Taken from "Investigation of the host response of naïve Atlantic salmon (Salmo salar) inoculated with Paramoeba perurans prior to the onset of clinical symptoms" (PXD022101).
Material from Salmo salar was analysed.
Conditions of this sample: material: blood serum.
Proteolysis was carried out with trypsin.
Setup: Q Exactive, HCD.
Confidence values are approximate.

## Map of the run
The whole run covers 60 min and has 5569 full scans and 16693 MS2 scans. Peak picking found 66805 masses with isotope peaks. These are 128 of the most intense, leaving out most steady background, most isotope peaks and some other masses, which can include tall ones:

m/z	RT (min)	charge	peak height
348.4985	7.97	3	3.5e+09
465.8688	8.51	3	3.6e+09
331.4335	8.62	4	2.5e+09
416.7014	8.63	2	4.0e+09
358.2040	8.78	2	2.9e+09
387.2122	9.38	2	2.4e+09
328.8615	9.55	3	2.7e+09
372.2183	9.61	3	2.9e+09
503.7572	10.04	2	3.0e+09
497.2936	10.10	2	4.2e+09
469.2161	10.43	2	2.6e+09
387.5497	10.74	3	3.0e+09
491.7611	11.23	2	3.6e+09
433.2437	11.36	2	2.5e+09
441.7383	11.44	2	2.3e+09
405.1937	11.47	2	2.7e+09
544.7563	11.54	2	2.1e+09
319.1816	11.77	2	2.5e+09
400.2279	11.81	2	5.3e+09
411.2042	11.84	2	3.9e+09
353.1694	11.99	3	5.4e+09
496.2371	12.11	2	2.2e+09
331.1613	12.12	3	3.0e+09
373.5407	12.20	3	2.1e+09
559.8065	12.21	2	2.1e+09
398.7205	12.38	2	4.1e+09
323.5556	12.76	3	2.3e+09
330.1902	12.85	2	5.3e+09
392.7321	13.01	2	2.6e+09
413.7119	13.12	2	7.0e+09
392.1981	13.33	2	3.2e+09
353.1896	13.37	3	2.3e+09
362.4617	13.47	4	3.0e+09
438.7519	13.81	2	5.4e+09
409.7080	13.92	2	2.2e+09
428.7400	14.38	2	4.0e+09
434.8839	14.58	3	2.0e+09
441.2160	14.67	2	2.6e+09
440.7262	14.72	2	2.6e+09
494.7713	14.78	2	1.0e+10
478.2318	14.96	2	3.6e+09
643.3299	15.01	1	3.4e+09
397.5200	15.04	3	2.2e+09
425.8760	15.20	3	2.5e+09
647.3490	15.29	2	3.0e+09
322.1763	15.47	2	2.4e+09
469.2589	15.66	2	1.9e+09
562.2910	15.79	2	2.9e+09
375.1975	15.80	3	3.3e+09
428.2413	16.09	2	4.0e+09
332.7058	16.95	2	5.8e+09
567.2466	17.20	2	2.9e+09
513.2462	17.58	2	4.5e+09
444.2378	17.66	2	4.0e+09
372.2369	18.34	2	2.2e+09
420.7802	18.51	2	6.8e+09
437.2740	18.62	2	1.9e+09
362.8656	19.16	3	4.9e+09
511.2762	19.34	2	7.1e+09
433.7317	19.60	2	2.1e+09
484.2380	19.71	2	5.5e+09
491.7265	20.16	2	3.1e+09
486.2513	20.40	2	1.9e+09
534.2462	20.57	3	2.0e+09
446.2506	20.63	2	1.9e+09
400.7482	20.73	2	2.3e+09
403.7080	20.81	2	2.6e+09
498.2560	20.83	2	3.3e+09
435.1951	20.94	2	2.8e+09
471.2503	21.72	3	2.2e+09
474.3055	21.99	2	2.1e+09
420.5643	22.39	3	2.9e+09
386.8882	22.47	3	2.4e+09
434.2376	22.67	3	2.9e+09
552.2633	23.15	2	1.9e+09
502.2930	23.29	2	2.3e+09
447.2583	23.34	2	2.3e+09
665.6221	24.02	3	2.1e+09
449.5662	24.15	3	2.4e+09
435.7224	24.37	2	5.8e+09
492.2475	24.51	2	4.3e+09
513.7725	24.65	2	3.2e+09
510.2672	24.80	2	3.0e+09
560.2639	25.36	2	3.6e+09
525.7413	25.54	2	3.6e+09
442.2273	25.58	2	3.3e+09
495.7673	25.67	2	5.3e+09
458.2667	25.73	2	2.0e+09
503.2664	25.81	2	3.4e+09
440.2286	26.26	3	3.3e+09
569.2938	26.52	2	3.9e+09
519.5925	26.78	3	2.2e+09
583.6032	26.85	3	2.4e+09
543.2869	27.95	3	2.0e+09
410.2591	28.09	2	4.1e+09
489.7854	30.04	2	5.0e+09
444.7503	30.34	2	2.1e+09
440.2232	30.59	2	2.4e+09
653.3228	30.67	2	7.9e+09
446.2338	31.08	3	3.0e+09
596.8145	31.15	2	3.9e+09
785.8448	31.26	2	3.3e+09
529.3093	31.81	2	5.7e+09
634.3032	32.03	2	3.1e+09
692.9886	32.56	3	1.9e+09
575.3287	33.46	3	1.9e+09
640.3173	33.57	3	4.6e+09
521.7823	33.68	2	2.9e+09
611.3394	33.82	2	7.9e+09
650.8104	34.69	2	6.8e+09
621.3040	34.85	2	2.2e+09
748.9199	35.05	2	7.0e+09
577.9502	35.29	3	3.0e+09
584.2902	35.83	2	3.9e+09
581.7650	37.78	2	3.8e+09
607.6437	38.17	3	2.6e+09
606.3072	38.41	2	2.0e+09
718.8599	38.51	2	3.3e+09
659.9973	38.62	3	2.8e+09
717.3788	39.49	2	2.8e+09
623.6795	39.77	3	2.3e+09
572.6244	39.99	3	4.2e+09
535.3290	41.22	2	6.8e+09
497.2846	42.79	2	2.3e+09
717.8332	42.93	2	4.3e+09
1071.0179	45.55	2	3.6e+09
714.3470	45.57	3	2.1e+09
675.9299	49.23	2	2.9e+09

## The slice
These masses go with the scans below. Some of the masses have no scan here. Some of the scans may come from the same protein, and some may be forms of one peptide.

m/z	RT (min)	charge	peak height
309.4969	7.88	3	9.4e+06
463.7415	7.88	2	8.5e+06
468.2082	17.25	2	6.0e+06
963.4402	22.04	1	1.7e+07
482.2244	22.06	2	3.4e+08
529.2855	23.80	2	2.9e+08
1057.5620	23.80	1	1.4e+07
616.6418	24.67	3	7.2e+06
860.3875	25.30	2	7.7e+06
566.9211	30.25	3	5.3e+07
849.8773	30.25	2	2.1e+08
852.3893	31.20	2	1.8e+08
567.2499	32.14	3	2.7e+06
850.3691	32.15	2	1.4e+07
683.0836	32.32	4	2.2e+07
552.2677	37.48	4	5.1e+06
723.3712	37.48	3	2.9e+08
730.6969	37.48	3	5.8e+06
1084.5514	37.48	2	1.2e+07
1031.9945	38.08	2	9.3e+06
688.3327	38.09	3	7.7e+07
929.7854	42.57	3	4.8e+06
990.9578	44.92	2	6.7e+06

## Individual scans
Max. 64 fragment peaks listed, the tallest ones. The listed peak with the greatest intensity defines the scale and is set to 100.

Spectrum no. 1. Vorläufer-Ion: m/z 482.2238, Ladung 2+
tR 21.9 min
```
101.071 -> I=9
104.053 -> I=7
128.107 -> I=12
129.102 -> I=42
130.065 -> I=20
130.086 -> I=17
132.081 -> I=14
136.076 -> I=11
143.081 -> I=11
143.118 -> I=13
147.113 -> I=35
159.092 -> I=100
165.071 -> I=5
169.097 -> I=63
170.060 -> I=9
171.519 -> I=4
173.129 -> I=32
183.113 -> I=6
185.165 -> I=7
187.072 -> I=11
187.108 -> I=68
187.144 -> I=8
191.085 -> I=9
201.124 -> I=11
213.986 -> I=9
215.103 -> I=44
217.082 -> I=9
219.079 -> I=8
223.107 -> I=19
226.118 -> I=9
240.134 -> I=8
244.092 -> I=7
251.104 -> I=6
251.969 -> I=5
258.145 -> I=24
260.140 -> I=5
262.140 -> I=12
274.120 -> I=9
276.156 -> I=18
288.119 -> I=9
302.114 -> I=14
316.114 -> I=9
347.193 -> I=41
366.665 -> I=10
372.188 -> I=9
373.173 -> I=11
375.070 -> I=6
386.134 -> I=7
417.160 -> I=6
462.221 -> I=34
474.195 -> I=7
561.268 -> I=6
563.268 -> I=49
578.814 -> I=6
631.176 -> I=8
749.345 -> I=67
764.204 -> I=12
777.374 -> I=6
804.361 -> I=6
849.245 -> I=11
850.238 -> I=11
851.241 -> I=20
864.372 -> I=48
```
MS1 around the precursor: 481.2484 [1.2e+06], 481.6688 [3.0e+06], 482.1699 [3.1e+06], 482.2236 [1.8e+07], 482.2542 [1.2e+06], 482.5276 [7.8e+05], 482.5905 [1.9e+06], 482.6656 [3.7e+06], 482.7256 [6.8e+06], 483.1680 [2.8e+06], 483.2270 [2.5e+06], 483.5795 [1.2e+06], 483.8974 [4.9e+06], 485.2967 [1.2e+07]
Labelled peaks:
  147.11 y1+ +K
  276.16 y2+ +E
  347.19 y3+ +A
  462.22 y4+ +D
  563.27 y5+ +T
  749.35 y6+ +W
  864.37 y7+ +D
  215.10 b2+ +VD
  129.10 y1-H2O+
  130.09 y1-NH3+
  258.15 y2-H2O+
  366.67 y6-NH3++
  187.11 a2+
  187.07 internal DA
  217.08 internal TD
  274.12 internal DW-CO
  288.12 internal TDA
  302.11 internal DW
  316.11 internal DAE
  417.16 internal TDAE
  474.20 internal WTDA
  159.09 imm(W)
Ranked matches: {"VDWTDAEK": "99%"}

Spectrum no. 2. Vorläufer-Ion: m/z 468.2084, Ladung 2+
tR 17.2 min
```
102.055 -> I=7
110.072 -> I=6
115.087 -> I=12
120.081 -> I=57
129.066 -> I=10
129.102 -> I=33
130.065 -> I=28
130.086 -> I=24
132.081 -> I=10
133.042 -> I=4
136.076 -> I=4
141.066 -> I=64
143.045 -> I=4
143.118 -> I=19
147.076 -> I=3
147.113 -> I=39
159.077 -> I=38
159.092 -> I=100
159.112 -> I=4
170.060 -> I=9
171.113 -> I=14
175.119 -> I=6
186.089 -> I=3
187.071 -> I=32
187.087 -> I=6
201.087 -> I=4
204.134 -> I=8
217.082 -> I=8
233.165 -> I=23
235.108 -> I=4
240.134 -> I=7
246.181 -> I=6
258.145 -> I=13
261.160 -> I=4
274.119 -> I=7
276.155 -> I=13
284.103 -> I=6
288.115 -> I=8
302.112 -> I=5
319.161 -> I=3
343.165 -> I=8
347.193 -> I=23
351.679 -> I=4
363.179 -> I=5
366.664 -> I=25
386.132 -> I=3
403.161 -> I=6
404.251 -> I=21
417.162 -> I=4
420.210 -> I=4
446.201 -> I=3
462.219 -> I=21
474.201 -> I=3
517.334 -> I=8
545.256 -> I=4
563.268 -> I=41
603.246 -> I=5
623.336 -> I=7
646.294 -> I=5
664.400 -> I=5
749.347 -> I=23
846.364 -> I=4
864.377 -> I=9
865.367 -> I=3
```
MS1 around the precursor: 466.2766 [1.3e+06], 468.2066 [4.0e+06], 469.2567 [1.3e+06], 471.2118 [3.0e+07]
Labelled peaks:
  147.11 y1+ +K
  276.16 y2+ +E
  347.19 y3+ +A
  462.22 y4+ +D
  563.27 y5+ +T
  749.35 y6+ +W
  864.38 y7+ +D
  187.07 b2+ +AD
  474.20 b4+ +WT
  129.10 y1-H2O+
  130.09 y1-NH3+
  258.15 y2-H2O+
  545.26 y5-H2O+
  366.66 y6-NH3++
  846.36 y7-H2O+
  159.08 a2+
  446.20 a4+
  201.09 internal AE
  217.08 internal TD
  274.12 internal DW-CO
  302.11 internal DW
  403.16 internal DWT
  417.16 internal TDAE
  102.06 imm(E)
  159.09 imm(W)
Ranked matches: {"ADWTDAEK": "99%"}

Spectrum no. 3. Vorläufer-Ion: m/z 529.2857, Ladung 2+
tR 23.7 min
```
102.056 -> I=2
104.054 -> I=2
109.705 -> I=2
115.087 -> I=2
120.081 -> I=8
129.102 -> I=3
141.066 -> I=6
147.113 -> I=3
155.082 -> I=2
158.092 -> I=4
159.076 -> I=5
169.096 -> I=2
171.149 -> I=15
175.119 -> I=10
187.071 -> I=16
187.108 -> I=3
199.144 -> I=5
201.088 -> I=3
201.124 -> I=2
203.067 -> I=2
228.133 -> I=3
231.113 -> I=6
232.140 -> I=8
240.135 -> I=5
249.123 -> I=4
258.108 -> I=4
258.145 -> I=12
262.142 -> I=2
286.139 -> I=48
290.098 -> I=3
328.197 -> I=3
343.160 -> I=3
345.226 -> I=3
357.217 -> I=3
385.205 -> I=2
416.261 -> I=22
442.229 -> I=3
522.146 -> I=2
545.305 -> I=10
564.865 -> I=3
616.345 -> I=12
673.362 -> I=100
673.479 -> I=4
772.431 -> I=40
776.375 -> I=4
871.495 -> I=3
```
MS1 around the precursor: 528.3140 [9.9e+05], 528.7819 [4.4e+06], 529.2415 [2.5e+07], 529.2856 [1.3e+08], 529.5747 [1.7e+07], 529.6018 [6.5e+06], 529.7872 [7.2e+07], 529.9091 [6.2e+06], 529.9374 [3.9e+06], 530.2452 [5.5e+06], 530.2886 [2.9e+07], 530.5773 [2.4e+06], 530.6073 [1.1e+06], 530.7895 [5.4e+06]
Labelled peaks:
  175.12 y1+ +R
  232.14 y2+ +G
  345.23 y3+ +L
  416.26 y4+ +A
  545.31 y5+ +E
  616.35 y6+ +A
  673.36 y7+ +G
  772.43 y8+ +V
  871.50 y9+ +V
  187.07 b2+ +AD
  286.14 b3+ +V
  385.21 b4+ +V
  442.23 b5+ +G
  158.09 y1-NH3+
  328.20 y3-NH3+
  159.08 a2+
  258.15 a3+
  171.15 internal VV-CO
  199.14 internal VV
  201.09 internal AE
  228.13 internal VGA
  258.11 internal GAE
  102.06 imm(E)
Ranked matches: {"ADVVGAEALGR": "99%"}

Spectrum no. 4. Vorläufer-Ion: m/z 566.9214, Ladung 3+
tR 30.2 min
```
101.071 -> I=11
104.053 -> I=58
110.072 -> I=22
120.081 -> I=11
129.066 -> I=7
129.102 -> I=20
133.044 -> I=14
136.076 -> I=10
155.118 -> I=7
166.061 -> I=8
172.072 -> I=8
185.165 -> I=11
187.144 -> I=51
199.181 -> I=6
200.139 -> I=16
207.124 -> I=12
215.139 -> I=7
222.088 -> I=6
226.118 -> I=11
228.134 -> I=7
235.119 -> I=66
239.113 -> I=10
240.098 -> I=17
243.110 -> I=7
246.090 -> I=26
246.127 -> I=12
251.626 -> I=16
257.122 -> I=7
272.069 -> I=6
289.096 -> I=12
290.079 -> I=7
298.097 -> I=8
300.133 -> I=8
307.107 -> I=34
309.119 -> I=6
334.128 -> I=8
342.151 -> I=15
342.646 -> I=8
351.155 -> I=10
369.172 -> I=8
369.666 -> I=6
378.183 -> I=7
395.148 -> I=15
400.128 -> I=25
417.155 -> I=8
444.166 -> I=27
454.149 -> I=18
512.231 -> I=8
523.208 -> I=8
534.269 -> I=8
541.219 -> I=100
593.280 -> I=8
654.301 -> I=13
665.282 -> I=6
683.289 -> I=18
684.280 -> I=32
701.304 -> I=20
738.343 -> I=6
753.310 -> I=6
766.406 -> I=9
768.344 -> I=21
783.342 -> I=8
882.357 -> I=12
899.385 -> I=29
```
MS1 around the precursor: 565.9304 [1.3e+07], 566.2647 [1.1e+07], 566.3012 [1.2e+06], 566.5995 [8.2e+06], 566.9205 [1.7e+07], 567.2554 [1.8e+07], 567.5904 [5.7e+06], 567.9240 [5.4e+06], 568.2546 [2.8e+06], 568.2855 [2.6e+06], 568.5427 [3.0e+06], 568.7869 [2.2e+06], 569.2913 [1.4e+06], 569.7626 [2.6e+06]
Labelled peaks:
  307.11 y2+ +C[Carbamidomethyl]Q
  444.17 y3+ +H
  541.22 y4+ +P
  654.30 y5+ +L
  768.34 y6+ +N
  899.39 y7+ +M
  257.12 b2+ +QQ
  417.16 b3+ +C[Carbamidomethyl]
  701.30 b6+ +ING
  129.07 y1-H2O+
  289.10 y2-H2O+
  290.08 y2-NH3+
  523.21 y4-H2O+
  882.36 y7-NH3+
  239.11 b2-H2O+
  240.10 b2-NH3+
  400.13 b3-NH3+
  512.23 b4-H2O+
  683.29 b6-H2O+
  684.28 b6-NH3+
  783.34 b7-NH3+
  101.07 a1+
  172.07 internal NG
  200.14 internal IN-CO
  207.12 internal PH-CO
  228.13 internal IN
  235.12 internal PH
  246.09 internal MN
  298.10 internal HC[Carbamidomethyl]
  395.15 internal PHC[Carbamidomethyl]
  104.05 imm(M)
  110.07 imm(H)
  133.04 imm(C(cam))
Ranked matches: {"QQC[Carbamidomethyl]INGVMNLPHC[Carbamidomethyl]Q": "99%"}

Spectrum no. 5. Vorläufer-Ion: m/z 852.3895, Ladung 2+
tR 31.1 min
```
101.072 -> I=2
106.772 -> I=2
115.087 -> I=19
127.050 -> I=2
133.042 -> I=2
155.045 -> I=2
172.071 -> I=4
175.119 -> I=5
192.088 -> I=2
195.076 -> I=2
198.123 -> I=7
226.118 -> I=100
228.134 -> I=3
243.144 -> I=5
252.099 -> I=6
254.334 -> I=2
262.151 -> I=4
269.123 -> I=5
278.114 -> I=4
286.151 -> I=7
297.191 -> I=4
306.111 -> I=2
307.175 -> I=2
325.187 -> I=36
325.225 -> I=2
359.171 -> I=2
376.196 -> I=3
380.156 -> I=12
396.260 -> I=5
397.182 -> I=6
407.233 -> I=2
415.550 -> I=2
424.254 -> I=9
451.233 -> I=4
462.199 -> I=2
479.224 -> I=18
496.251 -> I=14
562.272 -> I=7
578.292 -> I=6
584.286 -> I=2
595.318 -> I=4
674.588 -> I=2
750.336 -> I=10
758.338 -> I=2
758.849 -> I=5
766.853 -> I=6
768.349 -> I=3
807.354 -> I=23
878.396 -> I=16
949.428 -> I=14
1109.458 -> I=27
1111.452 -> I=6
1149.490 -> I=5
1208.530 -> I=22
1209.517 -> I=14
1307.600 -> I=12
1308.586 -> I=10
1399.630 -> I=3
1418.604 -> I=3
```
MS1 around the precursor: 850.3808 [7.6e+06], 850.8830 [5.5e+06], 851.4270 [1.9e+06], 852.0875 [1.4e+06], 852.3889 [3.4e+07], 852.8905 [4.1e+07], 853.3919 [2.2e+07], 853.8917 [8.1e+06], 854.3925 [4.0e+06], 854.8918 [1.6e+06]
Labelled peaks:
  175.12 y1+ +R
  262.15 y2+ +S
  376.20 y3+ +N
  562.27 y4+ +W
  750.34 y6+ +GM
  807.35 y7+ +G
  878.40 y8+ +A
  949.43 y9+ +A
  1109.46 y10+ +C[Carbamidomethyl]
  1208.53 y11+ +V
  1307.60 y12+ +V
  766.85 y14++ +PQ
  172.07 b2+ +GN
  269.12 b3+ +P
  397.18 b4+ +Q
  496.25 b5+ +V
  595.32 b6+ +V
  359.17 y3-NH3+
  758.34 y14-NH3++
  155.05 b2-NH3+
  252.10 b3-NH3+
  380.16 b4-NH3+
  479.22 b5-NH3+
  578.29 b6-NH3+
  198.12 internal PQ-CO
  226.12 internal PQ
  228.13 internal QV
  325.19 internal PQV
  424.25 internal PQVV
  584.29 internal PQVVC[Carbamidomethyl]
  101.07 imm(Q)
  133.04 imm(C(cam))
Ranked matches: {"GNPQVVC[Carbamidomethyl]AAGGMWNSR": "99%"}

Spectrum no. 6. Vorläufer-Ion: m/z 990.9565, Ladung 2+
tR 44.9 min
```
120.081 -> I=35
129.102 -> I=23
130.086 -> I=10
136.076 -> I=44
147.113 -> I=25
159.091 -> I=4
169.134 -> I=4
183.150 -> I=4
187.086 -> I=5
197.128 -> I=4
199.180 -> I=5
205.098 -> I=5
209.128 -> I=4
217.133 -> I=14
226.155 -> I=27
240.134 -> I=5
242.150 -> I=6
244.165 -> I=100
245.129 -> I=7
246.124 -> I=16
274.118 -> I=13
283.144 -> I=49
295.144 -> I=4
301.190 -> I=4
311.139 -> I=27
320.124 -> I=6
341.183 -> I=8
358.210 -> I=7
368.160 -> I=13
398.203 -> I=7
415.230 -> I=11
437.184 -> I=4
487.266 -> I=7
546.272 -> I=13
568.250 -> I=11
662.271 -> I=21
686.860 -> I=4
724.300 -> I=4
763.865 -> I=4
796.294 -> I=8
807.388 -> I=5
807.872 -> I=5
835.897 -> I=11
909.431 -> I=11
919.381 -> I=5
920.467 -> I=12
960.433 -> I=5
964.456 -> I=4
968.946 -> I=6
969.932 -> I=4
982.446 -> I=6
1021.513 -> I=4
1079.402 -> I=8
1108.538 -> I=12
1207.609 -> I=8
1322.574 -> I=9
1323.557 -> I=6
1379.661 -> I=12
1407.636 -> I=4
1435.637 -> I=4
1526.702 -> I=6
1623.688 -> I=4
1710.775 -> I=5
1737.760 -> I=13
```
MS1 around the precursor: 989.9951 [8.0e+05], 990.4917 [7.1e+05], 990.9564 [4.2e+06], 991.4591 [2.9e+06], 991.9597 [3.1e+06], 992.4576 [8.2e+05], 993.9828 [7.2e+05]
Labelled peaks: none
Ranked matches: no confident match

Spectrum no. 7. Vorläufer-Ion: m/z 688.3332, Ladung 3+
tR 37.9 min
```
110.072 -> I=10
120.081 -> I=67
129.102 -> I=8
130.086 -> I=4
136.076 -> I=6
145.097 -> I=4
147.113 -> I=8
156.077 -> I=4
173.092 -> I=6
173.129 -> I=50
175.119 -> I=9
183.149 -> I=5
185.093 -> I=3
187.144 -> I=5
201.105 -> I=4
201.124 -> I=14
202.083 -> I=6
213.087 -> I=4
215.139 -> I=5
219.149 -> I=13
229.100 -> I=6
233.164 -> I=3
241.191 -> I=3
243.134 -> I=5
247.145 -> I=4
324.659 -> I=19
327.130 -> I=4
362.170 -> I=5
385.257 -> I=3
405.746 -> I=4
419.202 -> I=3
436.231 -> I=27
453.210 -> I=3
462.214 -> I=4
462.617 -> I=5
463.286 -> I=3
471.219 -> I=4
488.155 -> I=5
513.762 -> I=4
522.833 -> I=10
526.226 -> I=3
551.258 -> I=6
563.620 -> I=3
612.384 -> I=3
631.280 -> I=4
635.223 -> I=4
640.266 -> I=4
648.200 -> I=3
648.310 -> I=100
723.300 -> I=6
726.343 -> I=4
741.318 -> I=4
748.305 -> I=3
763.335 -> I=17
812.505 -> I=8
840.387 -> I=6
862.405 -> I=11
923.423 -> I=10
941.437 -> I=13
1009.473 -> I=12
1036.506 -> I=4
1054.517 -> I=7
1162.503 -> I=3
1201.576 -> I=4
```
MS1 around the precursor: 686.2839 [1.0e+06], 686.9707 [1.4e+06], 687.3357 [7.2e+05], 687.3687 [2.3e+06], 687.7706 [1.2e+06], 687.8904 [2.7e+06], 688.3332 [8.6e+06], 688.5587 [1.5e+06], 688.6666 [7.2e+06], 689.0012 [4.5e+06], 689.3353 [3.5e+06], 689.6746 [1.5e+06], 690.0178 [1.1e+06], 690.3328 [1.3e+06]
Labelled peaks:
  175.12 y1+ +R
  436.23 y3+ +NF
  551.26 y4+ +D
  648.31 y5+ +P
  324.66 y5++
  763.34 y6+ +D
  862.41 y7+ +V
  1009.47 y8+ +F
  201.12 b2+ +SL
  726.34 b7+
  840.39 b8+ +N
  941.44 b9+ +T
  471.22 b9++
  1054.52 b10+ +L
  1201.58 b11+ +F
  419.20 y3-NH3+
  631.28 y5-NH3+
  923.42 b9-H2O+
  462.21 b9-H2O++
  1036.51 b10-H2O+
  173.13 a2+
  185.09 internal DP-CO
  187.14 internal TL-CO
  213.09 internal DP
  215.14 internal TL
  219.15 internal FV-CO
  247.15 internal FV
  327.13 internal PDN
  362.17 internal FVD
  110.07 imm(H)
  120.08 imm(F)
Ranked matches: {"SLSETHANTLFVDPDNFR": "99%"}

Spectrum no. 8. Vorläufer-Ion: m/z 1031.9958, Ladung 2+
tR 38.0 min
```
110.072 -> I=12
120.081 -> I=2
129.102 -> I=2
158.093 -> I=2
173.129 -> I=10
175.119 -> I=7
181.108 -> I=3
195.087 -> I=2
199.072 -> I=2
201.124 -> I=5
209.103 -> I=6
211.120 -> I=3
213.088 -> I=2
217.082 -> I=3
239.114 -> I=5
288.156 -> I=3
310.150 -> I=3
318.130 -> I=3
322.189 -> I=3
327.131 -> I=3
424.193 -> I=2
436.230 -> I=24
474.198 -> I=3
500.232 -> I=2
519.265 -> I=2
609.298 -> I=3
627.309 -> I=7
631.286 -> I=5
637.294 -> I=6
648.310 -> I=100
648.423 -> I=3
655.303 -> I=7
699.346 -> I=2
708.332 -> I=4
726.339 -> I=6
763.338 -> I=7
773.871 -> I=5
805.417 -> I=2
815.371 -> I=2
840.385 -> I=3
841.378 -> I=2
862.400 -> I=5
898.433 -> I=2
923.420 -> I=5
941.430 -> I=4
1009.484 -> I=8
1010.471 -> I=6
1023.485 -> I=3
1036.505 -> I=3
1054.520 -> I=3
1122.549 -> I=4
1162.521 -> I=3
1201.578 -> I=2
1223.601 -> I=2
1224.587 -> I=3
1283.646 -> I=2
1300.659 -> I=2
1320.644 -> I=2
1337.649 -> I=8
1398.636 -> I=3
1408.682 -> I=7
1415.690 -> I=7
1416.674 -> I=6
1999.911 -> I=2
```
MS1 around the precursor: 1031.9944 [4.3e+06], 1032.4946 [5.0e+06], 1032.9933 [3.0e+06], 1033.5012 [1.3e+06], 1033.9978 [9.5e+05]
Same neutral mass as scan 7, in a different charge state and at about the same time. Shared peaks include scan 7's b10+, b11+, y1+, y3+, y5+, y6+, y7+ and y8+.
Labelled peaks:
  175.12 y1+ +R
  322.19 y2+ +F
  436.23 y3+ +N
  648.31 y5+ +PD
  763.34 y6+ +D
  862.40 y7+ +V
  1009.48 y8+ +F
  1122.55 y9+ +L
  1223.60 y10+ +T
  1337.65 y11+ +N
  1408.68 y12+ +A
  201.12 b2+ +SL
  288.16 b3+ +S
  655.30 b6+ +ETH
  726.34 b7+ +A
  840.39 b8+ +N
  941.43 b9+ +T
  1054.52 b10+ +L
  1201.58 b11+ +F
  1300.66 b12+ +V
  1415.69 b13+ +D
  708.33 b13++
  158.09 y1-NH3+
  631.29 y5-NH3+
  1320.64 y11-NH3+
  500.23 b5-H2O+
  637.29 b6-H2O+
  923.42 b9-H2O+
  1036.51 b10-H2O+
  1283.65 b12-NH3+
  1398.64 b13-NH3+
  699.35 b13-H2O++
  173.13 a2+
  627.31 a6+
  1023.49 prec-NH3++
  181.11 internal HA-CO
  199.07 internal SE-H2O
  209.10 internal HA
  211.12 internal TH-CO
  213.09 internal DP
  217.08 internal SE
  239.11 internal TH
  310.15 internal THA
  318.13 internal SET
  327.13 internal PDN
  424.19 internal THAN
  474.20 internal PDNF
  110.07 imm(H)
  120.08 imm(F)
Ranked matches: {"SLSETHANTLFVDPDNFR": "99%"}

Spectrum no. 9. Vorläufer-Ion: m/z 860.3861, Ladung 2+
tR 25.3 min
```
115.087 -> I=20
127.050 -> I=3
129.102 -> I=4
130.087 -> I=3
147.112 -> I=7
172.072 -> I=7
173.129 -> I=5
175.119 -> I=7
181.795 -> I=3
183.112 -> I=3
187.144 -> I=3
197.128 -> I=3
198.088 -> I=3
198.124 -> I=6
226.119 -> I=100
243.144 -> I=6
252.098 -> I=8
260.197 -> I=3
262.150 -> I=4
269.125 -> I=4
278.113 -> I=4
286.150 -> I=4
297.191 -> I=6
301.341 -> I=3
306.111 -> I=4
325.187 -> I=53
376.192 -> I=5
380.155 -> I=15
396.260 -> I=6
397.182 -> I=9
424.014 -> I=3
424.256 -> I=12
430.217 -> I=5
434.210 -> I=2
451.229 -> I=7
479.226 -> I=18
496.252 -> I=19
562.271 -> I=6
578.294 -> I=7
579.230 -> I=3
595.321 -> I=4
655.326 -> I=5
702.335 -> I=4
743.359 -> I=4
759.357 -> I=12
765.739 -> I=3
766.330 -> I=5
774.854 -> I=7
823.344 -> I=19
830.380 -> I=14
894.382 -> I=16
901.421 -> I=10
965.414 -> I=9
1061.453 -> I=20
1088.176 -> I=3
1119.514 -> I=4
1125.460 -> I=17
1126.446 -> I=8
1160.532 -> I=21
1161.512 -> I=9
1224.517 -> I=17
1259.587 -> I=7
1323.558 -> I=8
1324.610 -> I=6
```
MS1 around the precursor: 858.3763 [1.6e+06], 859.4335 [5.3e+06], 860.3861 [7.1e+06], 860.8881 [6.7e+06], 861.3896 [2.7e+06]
Relative to scan 5, this peptide measures about 15.99 Da heavier. Recurring here: that scan's b3+, b4+, b5+, b6+, y1+, y2+, y3+ and y4+. Shifted by that mass: that scan's y6+ to 766.33, y7+ to 823.34, y8+ to 894.38, y9+ to 965.41, y10+ to 1125.46.
Labelled peaks:
  175.12 y1+ +R
  262.15 y2+ +S
  376.19 y3+ +N
  562.27 y4+ +W
  766.33 y6+ +GM[Oxidation]
  823.34 y7+ +G
  894.38 y8+ +A
  965.41 y9+ +A
  1125.46 y10+ +C[Carbamidomethyl]
  1224.52 y11+ +V
  774.85 y14++ +PQV
  172.07 b2+ +GN
  269.13 b3+ +P
  397.18 b4+ +Q
  496.25 b5+ +V
  595.32 b6+ +V
  702.34 y6-CH4SO+
  759.36 y7-CH4SO+
  901.42 y9-CH4SO+
  1061.45 y10-CH4SO+
  1259.59 y12-CH4SO+
  252.10 b3-NH3+
  380.16 b4-NH3+
  479.23 b5-NH3+
  578.29 b6-NH3+
  325.19 internal PQV
  424.26 internal PQVV
  655.33 internal PQVVC[Carbamidomethyl]A
Ranked matches: {"GNPQVVC[Carbamidomethyl]AAGGM[Oxidation]WNSR": "99%"}

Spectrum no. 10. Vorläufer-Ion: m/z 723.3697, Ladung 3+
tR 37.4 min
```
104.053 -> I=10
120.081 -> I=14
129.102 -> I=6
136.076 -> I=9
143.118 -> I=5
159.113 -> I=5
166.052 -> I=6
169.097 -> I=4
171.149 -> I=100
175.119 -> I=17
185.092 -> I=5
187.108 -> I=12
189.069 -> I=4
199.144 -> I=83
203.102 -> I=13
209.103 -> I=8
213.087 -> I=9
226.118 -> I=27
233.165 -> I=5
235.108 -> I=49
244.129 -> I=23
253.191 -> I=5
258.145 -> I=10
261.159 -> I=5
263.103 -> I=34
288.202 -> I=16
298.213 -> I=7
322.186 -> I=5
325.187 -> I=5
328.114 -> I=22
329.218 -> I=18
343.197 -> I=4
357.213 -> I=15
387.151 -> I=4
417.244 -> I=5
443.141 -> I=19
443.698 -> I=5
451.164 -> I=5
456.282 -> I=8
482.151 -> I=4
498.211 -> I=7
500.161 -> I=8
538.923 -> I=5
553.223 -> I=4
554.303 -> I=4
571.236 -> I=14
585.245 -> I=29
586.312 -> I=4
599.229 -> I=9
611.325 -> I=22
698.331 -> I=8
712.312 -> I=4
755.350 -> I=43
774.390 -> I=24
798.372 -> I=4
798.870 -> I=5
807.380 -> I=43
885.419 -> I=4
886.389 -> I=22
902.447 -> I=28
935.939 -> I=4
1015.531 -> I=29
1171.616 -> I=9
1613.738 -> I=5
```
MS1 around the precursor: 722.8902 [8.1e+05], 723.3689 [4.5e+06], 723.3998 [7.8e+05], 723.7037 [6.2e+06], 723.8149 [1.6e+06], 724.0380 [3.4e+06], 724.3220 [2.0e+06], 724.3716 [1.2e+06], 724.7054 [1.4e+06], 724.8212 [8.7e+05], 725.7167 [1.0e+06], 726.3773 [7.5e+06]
Labelled peaks:
  175.12 y1+ +R
  288.20 y2+ +L
  417.24 y3+ +E
  554.30 y4+ +H
  611.33 y5+ +G
  774.39 y6+ +Y
  902.45 y7+ +Q
  1015.53 y8+ +I
  1171.62 y10+ +GV
  586.31 y10++
  807.38 y14++
  199.14 b2+ +VV
  298.21 b3+ +V
  885.42 y7-NH3+
  798.37 y14-H2O++
  798.87 y14-NH3++
  171.15 a2+
  159.11 internal VS-CO
  169.10 internal VS-H2O
  185.09 internal PD-CO
  187.11 internal VS
  213.09 internal PD
  226.12 internal VSG-H2O
  244.13 internal VSG
  258.15 internal SGL
  328.11 internal PDD
  343.20 internal VVSG
  357.21 internal VSGL
  387.15 internal DDGV
  443.14 internal PDDD
  500.16 internal PDDDG
  599.23 internal PDDDGV
  136.08 imm(Y)
Ranked matches: {"VVVSGLPDDDGVIQYGHELR": "99%"}

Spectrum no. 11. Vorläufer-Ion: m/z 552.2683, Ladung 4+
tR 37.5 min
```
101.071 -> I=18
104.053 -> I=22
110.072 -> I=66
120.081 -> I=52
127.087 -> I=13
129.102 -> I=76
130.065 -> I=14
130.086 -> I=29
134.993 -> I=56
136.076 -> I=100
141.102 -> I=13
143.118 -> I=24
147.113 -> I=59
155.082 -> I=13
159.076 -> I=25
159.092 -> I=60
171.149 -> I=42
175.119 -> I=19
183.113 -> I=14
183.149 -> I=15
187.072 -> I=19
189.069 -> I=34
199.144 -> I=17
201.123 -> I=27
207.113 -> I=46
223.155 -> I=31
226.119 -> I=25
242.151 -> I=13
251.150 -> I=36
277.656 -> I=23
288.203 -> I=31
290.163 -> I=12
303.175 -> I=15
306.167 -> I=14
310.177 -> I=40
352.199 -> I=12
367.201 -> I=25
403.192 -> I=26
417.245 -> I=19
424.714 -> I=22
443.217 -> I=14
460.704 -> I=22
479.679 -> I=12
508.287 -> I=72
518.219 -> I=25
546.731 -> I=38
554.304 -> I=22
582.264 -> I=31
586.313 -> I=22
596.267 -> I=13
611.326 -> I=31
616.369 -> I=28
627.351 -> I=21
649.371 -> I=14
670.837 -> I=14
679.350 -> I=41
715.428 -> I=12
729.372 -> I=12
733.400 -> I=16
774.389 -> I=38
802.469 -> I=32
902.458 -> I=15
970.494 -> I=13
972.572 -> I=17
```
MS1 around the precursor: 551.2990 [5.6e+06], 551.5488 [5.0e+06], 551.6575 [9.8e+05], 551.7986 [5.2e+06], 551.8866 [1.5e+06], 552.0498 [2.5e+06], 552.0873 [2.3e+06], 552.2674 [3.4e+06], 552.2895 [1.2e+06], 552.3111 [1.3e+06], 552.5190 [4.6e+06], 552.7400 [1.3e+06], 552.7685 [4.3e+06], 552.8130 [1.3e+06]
Labelled peaks:
  175.12 y1+ +R
  288.20 y2+ +L
  417.25 y3+ +E
  554.30 y4+ +H
  277.66 y4++
  611.33 y5+ +G
  306.17 y5++
  774.39 y6+ +Y
  586.31 y10++
  199.14 b2+ +VV
  443.22 y7-NH3++
  171.15 a2+
  101.07 imm(Q)
  110.07 imm(H)
  136.08 imm(Y)
Ranked matches: {"VVVSGLPDDDGVIQYGHELR with a potassium ion in place of a proton (+37.956 Da); the site is not settled": "40%"}

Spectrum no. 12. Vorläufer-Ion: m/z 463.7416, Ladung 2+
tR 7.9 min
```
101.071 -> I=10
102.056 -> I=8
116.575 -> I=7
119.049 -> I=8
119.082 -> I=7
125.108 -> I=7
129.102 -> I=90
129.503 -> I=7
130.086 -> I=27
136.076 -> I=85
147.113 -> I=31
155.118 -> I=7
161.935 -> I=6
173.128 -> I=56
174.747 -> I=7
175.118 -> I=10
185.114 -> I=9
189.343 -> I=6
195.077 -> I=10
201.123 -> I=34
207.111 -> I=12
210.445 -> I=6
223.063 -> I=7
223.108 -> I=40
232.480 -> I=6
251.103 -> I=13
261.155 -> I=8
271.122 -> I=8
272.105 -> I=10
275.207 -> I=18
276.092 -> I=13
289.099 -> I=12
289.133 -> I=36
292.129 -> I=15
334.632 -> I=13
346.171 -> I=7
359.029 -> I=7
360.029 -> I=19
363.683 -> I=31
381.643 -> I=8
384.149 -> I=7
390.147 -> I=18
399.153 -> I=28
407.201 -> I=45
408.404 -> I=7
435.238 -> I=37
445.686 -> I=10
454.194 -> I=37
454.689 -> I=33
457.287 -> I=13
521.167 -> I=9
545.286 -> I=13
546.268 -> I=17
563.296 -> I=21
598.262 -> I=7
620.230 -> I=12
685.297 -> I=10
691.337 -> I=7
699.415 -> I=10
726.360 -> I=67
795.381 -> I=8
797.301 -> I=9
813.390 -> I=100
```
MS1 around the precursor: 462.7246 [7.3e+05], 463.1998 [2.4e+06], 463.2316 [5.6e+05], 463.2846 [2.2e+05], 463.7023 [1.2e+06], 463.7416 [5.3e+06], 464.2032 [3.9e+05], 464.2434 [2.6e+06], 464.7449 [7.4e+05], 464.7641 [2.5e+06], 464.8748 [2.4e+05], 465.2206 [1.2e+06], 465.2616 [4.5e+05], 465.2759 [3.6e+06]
Labelled peaks:
  147.11 y1+ +K
  275.21 y2+ +K
  435.24 y3+ +C[Carbamidomethyl]
  563.30 y4+ +Q
  726.36 y5+ +Y
  363.68 y5++
  813.39 y6+ +S
  407.20 y6++
  201.12 b2+ +IS
  129.10 y1-H2O+
  130.09 y1-NH3+
  545.29 y4-H2O+
  546.27 y4-NH3+
  795.38 y6-H2O+
  173.13 a2+
  223.11 internal SY-CO
  251.10 internal SY
  289.10 internal QC[Carbamidomethyl]
  289.13 internal C[Carbamidomethyl]K
  292.13 internal YQ
  101.07 imm(Q)
  136.08 imm(Y)
Ranked matches: {"ISYQC[Carbamidomethyl]KK": "99%"}

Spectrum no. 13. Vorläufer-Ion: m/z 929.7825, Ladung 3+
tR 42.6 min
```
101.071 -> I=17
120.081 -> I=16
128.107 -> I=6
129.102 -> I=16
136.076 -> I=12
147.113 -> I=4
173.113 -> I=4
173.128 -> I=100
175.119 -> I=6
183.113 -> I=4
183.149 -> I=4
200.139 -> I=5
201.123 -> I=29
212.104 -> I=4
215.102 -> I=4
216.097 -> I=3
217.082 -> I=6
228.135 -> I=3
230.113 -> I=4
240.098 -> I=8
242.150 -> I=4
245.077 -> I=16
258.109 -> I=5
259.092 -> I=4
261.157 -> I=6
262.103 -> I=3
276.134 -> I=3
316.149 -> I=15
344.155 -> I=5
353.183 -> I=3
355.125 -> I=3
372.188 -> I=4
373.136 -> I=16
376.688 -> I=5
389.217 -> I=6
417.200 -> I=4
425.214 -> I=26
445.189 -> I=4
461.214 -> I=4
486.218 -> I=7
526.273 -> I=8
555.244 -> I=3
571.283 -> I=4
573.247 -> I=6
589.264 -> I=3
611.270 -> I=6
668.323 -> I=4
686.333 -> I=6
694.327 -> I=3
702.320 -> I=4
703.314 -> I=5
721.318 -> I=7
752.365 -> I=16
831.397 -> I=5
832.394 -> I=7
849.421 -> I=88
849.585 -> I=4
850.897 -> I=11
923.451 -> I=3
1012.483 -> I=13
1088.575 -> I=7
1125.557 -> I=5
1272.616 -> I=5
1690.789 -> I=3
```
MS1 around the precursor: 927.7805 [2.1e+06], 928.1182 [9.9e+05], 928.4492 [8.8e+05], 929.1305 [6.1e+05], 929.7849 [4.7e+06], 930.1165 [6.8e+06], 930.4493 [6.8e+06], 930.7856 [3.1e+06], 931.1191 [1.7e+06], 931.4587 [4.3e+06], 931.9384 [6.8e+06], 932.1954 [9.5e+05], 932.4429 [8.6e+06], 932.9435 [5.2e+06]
Labelled peaks:
  147.11 y1+ +K
  261.16 y2+ +N
  389.22 y3+ +Q
  526.27 y4+ +H
  752.37 y6+ +PE
  376.69 y6++
  849.42 y7+ +P
  425.21 y7++
  1012.48 y8+ +Y
  1125.56 y9+ +L
  201.12 b2+ +TV
  316.15 b3+ +D
  445.19 b4+ +E
  573.25 b5+ +Q
  686.33 b6+ +L
  129.10 y1-H2O+
  372.19 y3-NH3+
  832.39 y7-NH3+
  183.11 b2-H2O+
  555.24 b5-H2O+
  668.32 b6-H2O+
  173.13 a2+
  417.20 a4+
  200.14 internal NI-CO
  212.10 internal TQ-H2O
  215.10 internal VD
  216.10 internal NT
  217.08 internal DE-CO
  228.14 internal NI
  230.11 internal TQ
  240.10 internal EQ-H2O
  242.15 internal QL
  245.08 internal DE
  258.11 internal EQ
  276.13 internal QF
  344.16 internal NTQ
  355.13 internal DEQ-H2O
  373.14 internal DEQ
  461.21 internal PPEH
  486.22 internal DEQL
  703.31 internal PPEHQN
  101.07 imm(Q)
  120.08 imm(F)
  136.08 imm(Y)
Ranked matches: {"TVDEQLMNTQNIQFLYPPEHQNK": "99%"}

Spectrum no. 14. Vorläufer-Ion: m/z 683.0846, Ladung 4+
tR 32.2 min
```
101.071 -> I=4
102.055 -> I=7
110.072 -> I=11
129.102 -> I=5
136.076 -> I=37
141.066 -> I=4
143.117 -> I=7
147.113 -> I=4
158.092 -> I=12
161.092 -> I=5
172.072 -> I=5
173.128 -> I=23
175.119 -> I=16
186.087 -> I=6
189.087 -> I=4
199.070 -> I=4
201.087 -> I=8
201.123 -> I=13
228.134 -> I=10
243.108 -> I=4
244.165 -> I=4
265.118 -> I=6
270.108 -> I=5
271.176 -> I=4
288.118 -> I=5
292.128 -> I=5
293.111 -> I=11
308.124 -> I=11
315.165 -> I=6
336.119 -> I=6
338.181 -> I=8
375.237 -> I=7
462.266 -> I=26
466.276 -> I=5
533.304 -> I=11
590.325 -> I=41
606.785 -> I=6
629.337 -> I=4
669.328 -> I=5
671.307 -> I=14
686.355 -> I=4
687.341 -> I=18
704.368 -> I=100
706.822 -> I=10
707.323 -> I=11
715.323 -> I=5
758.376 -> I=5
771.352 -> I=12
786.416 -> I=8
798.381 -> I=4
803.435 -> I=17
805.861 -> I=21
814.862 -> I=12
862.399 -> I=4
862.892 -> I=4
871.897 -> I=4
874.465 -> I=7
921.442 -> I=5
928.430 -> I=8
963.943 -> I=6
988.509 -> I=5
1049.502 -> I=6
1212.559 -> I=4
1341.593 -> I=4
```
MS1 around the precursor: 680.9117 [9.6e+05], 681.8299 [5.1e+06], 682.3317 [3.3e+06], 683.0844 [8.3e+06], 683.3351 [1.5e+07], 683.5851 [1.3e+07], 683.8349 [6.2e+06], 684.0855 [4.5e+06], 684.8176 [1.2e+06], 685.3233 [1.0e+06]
Labelled peaks:
  175.12 y1+ +R
  375.24 y3+ +SL
  462.27 y4+ +S
  533.30 y5+ +A
  590.33 y6+ +G
  704.37 y7+ +N
  803.44 y8+ +V
  874.47 y9+ +A
  988.51 y10+ +N
  201.12 b2+ +SL
  338.18 b3+ +H
  466.28 b4+ +K
  629.34 b5+ +Y
  758.38 b6+ +E
  921.44 b7+ +Y
  1049.50 b8+ +Q
  1212.56 b9+ +Y
  606.79 b9++
  1341.59 b10+ +E
  671.31 b10++
  706.82 b11++ +A
  771.35 b12++ +E
  814.86 b13++ +S
  928.43 b15++ +LN
  963.94 b16++ +A
  158.09 y1-NH3+
  271.18 y2-NH3+
  686.36 y7-H2O+
  687.34 y7-NH3+
  786.42 y8-NH3+
  805.86 b13-H2O++
  862.40 b14-H2O++
  862.89 b14-NH3++
  173.13 a2+
  172.07 internal NG
  186.09 internal NA
  201.09 internal EA
  228.13 internal LN
  243.11 internal NGA
  265.12 internal YE-CO
  270.11 internal AES-H2O
  288.12 internal AES
  292.13 internal YQ
  293.11 internal YE
  315.17 internal SLN
  101.07 imm(Q)
  102.06 imm(E)
  110.07 imm(H)
  136.08 imm(Y)
  707.32 b11++ isotope
Ranked matches: {"SLHKYEYQYEAESLNAVNGASSLR": "99%"}

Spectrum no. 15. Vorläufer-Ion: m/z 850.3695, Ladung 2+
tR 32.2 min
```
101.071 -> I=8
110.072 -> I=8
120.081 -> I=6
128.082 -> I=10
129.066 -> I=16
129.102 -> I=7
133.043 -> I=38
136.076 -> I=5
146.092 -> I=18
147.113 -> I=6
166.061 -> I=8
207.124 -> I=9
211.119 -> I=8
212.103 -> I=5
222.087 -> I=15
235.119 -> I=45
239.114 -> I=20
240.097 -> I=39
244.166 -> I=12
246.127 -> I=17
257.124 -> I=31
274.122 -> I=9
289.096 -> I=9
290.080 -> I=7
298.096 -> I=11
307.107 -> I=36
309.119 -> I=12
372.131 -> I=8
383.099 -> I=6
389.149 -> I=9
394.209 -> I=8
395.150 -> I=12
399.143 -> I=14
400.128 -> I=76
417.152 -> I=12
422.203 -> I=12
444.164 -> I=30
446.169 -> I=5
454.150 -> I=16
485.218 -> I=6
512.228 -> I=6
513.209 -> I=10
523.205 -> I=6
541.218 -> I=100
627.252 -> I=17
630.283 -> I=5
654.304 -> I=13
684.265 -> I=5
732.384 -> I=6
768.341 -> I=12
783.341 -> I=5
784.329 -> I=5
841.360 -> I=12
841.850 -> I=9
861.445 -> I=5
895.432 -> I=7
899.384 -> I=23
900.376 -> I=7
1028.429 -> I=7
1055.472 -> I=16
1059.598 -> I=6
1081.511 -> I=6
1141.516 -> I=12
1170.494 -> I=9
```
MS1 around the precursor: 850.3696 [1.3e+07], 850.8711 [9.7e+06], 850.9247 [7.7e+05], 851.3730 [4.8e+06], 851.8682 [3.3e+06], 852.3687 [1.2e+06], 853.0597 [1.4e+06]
Against scan 4, the neutral mass is about 0.98 Da heavier. Recurring here: scan 4's b2+, b3+, y2+, y3+, y4+, y5+, y6+ and y7+.
Labelled peaks:
  307.11 y2+ +C[Carbamidomethyl]Q
  444.16 y3+ +H
  541.22 y4+ +P
  654.30 y5+ +L
  768.34 y6+ +N
  899.38 y7+ +M
  1055.47 y9+ +GV
  1170.49 y10+ +N[Deamidated]
  257.12 b2+ +QQ
  417.15 b3+ +C[Carbamidomethyl]
  129.07 y1-H2O+
  289.10 y2-H2O+
  290.08 y2-NH3+
  523.21 y4-H2O+
  239.11 b2-H2O+
  240.10 b2-NH3+
  399.14 b3-H2O+
  400.13 b3-NH3+
  512.23 b4-H2O+
  513.21 b4-NH3+
  627.25 b5-H2O+
  684.27 b6-H2O+
  783.34 b7-H2O+
  784.33 b7-NH3+
  1028.43 b9-H2O+
  1141.52 b10-H2O+
  101.07 a1+
  841.36 prec-H2O++
  841.85 prec-NH3++
  207.12 internal PH-CO
  235.12 internal PH
  246.13 internal C[Carbamidomethyl]I-CO
  274.12 internal C[Carbamidomethyl]I
  298.10 internal HC[Carbamidomethyl]
  389.15 internal C[Carbamidomethyl]IN[Deamidated]
  395.15 internal PHC[Carbamidomethyl]
  446.17 internal C[Carbamidomethyl]IN[Deamidated]G
  110.07 imm(H)
  133.04 imm(C(cam))
Ranked matches: {"QQC[Carbamidomethyl]IN[Deamidated]GVMNLPHC[Carbamidomethyl]Q": "99%"}

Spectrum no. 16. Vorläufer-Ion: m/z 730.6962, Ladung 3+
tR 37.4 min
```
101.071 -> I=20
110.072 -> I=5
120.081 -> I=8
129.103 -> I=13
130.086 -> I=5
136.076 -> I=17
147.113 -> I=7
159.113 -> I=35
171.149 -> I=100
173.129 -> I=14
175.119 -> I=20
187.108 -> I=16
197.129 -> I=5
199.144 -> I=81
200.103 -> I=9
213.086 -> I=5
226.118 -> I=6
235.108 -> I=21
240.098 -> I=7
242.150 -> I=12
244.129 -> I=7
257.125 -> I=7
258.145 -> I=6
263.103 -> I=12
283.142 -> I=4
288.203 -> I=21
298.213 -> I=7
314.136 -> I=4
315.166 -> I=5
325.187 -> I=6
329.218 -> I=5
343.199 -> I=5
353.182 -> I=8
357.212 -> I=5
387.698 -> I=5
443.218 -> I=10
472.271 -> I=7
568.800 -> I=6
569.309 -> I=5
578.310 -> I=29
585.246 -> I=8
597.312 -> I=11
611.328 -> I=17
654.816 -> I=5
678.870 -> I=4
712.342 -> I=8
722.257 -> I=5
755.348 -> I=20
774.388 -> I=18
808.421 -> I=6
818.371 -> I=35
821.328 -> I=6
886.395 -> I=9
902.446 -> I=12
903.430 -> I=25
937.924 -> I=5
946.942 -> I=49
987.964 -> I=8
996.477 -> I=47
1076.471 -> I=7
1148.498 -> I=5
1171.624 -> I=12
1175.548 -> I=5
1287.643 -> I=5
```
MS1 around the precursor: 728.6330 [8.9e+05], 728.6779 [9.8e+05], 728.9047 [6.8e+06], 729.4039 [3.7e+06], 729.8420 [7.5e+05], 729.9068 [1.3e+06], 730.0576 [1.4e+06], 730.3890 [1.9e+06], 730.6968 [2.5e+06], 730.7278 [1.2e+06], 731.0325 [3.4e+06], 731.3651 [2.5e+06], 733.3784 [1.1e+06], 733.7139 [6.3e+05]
Relative to scan 10, the neutral mass is about 21.98 Da heavier. The peaks in common include scan 10's b2+, b3+, y1+, y2+, y5+, y6+, y7+ and y10+. Shifted by that mass, divided by the ion's charge: that scan's y14++ to 818.37.
Labelled peaks:
  175.12 y1+ +R
  288.20 y2+ +L
  611.33 y5+ +GHE
  774.39 y6+ +Y
  387.70 y6++
  902.45 y7+ +Q
  1171.62 y10+ +GVI
  654.82 y11++ +D[Cation:Na]
  712.34 y12++ +D
  818.37 y14++ +PD
  903.43 y16++ +GL
  946.94 y17++ +S
  996.48 y18++ +V
  199.14 b2+ +VV
  298.21 b3+ +V
  1175.55 b12+
  443.22 y7-NH3++
  937.92 y17-H2O++
  987.96 y18-NH3++
  171.15 a2+
  159.11 internal VS-CO
  187.11 internal VS
  213.09 internal PD
  226.12 internal VSG-H2O
  242.15 internal IQ
  244.13 internal VSG
  258.15 internal SGL
  343.20 internal VVSG
  357.21 internal VSGL
  101.07 imm(Q)
  110.07 imm(H)
  136.08 imm(Y)
Ranked matches: {"VVVSGLPDDDGVIQYGHELR and a sodium ion in place of a proton (+21.982 Da), position not fixed by the fragments": "90%"}

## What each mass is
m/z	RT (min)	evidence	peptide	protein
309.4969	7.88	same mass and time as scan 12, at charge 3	ISYQC[Carbamidomethyl]KK	cfhl5
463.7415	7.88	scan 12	ISYQC[Carbamidomethyl]KK	cfhl5
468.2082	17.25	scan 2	ADWTDAEK	a variant or close relative of HBB1
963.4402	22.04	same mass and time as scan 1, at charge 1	VDWTDAEK	HBB1 (or a close relative)
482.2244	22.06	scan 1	VDWTDAEK	HBB1 (or a close relative)
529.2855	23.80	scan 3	ADVVGAEALGR	hba (or a close relative)
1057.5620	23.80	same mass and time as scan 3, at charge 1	ADVVGAEALGR	hba (or a close relative)
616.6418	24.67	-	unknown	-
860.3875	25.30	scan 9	GNPQVVC[Carbamidomethyl]AAGGM[Oxidation]WNSR	cfhl5
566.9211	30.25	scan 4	QQC[Carbamidomethyl]INGVMNLPHC[Carbamidomethyl]Q	cfhl5
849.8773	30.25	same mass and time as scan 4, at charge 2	QQC[Carbamidomethyl]INGVMNLPHC[Carbamidomethyl]Q	cfhl5
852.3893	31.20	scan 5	GNPQVVC[Carbamidomethyl]AAGGMWNSR	cfhl5
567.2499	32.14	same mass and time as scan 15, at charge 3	QQC[Carbamidomethyl]IN[Deamidated]GVMNLPHC[Carbamidomethyl]Q	cfhl5
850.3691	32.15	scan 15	QQC[Carbamidomethyl]IN[Deamidated]GVMNLPHC[Carbamidomethyl]Q	cfhl5
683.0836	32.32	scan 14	SLHKYEYQYEAESLNAVNGASSLR	apobb.1
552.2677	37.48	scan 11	VVVSGLPDDDGVIQYGHELR + a potassium ion in place of a proton (+37.956 Da) (site open) (only a guess)	cfhl5, if the peptide is right
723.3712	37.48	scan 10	VVVSGLPDDDGVIQYGHELR	cfhl5
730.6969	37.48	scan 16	VVVSGLPDDDGVIQYGHELR with a sodium ion in place of a proton (+21.982 Da); the site is not settled	cfhl5
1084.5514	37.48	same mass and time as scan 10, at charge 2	VVVSGLPDDDGVIQYGHELR	cfhl5
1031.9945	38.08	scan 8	SLSETHANTLFVDPDNFR	HBB1 (or a close relative)
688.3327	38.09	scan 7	SLSETHANTLFVDPDNFR	HBB1 (or a close relative)
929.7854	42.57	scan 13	TVDEQLMNTQNIQFLYPPEHQNK	cfhl5
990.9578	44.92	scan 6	unknown	-

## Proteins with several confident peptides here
- Scans 1, 2, 7 and 8: 3 peptides of Hemoglobin subunit beta-1 (HBB1, C0H824) or of its close relatives.
- Scans 4, 5, 9, 10, 12, 13, 15 and 16: 5 peptides of Complement factor H (cfhl5, A0ABM3CBB4). These scans cover residues 81-87, 173-192, 204-219, 352-374 and 402-415 of its 415 residues. Scan 11 may belong here too.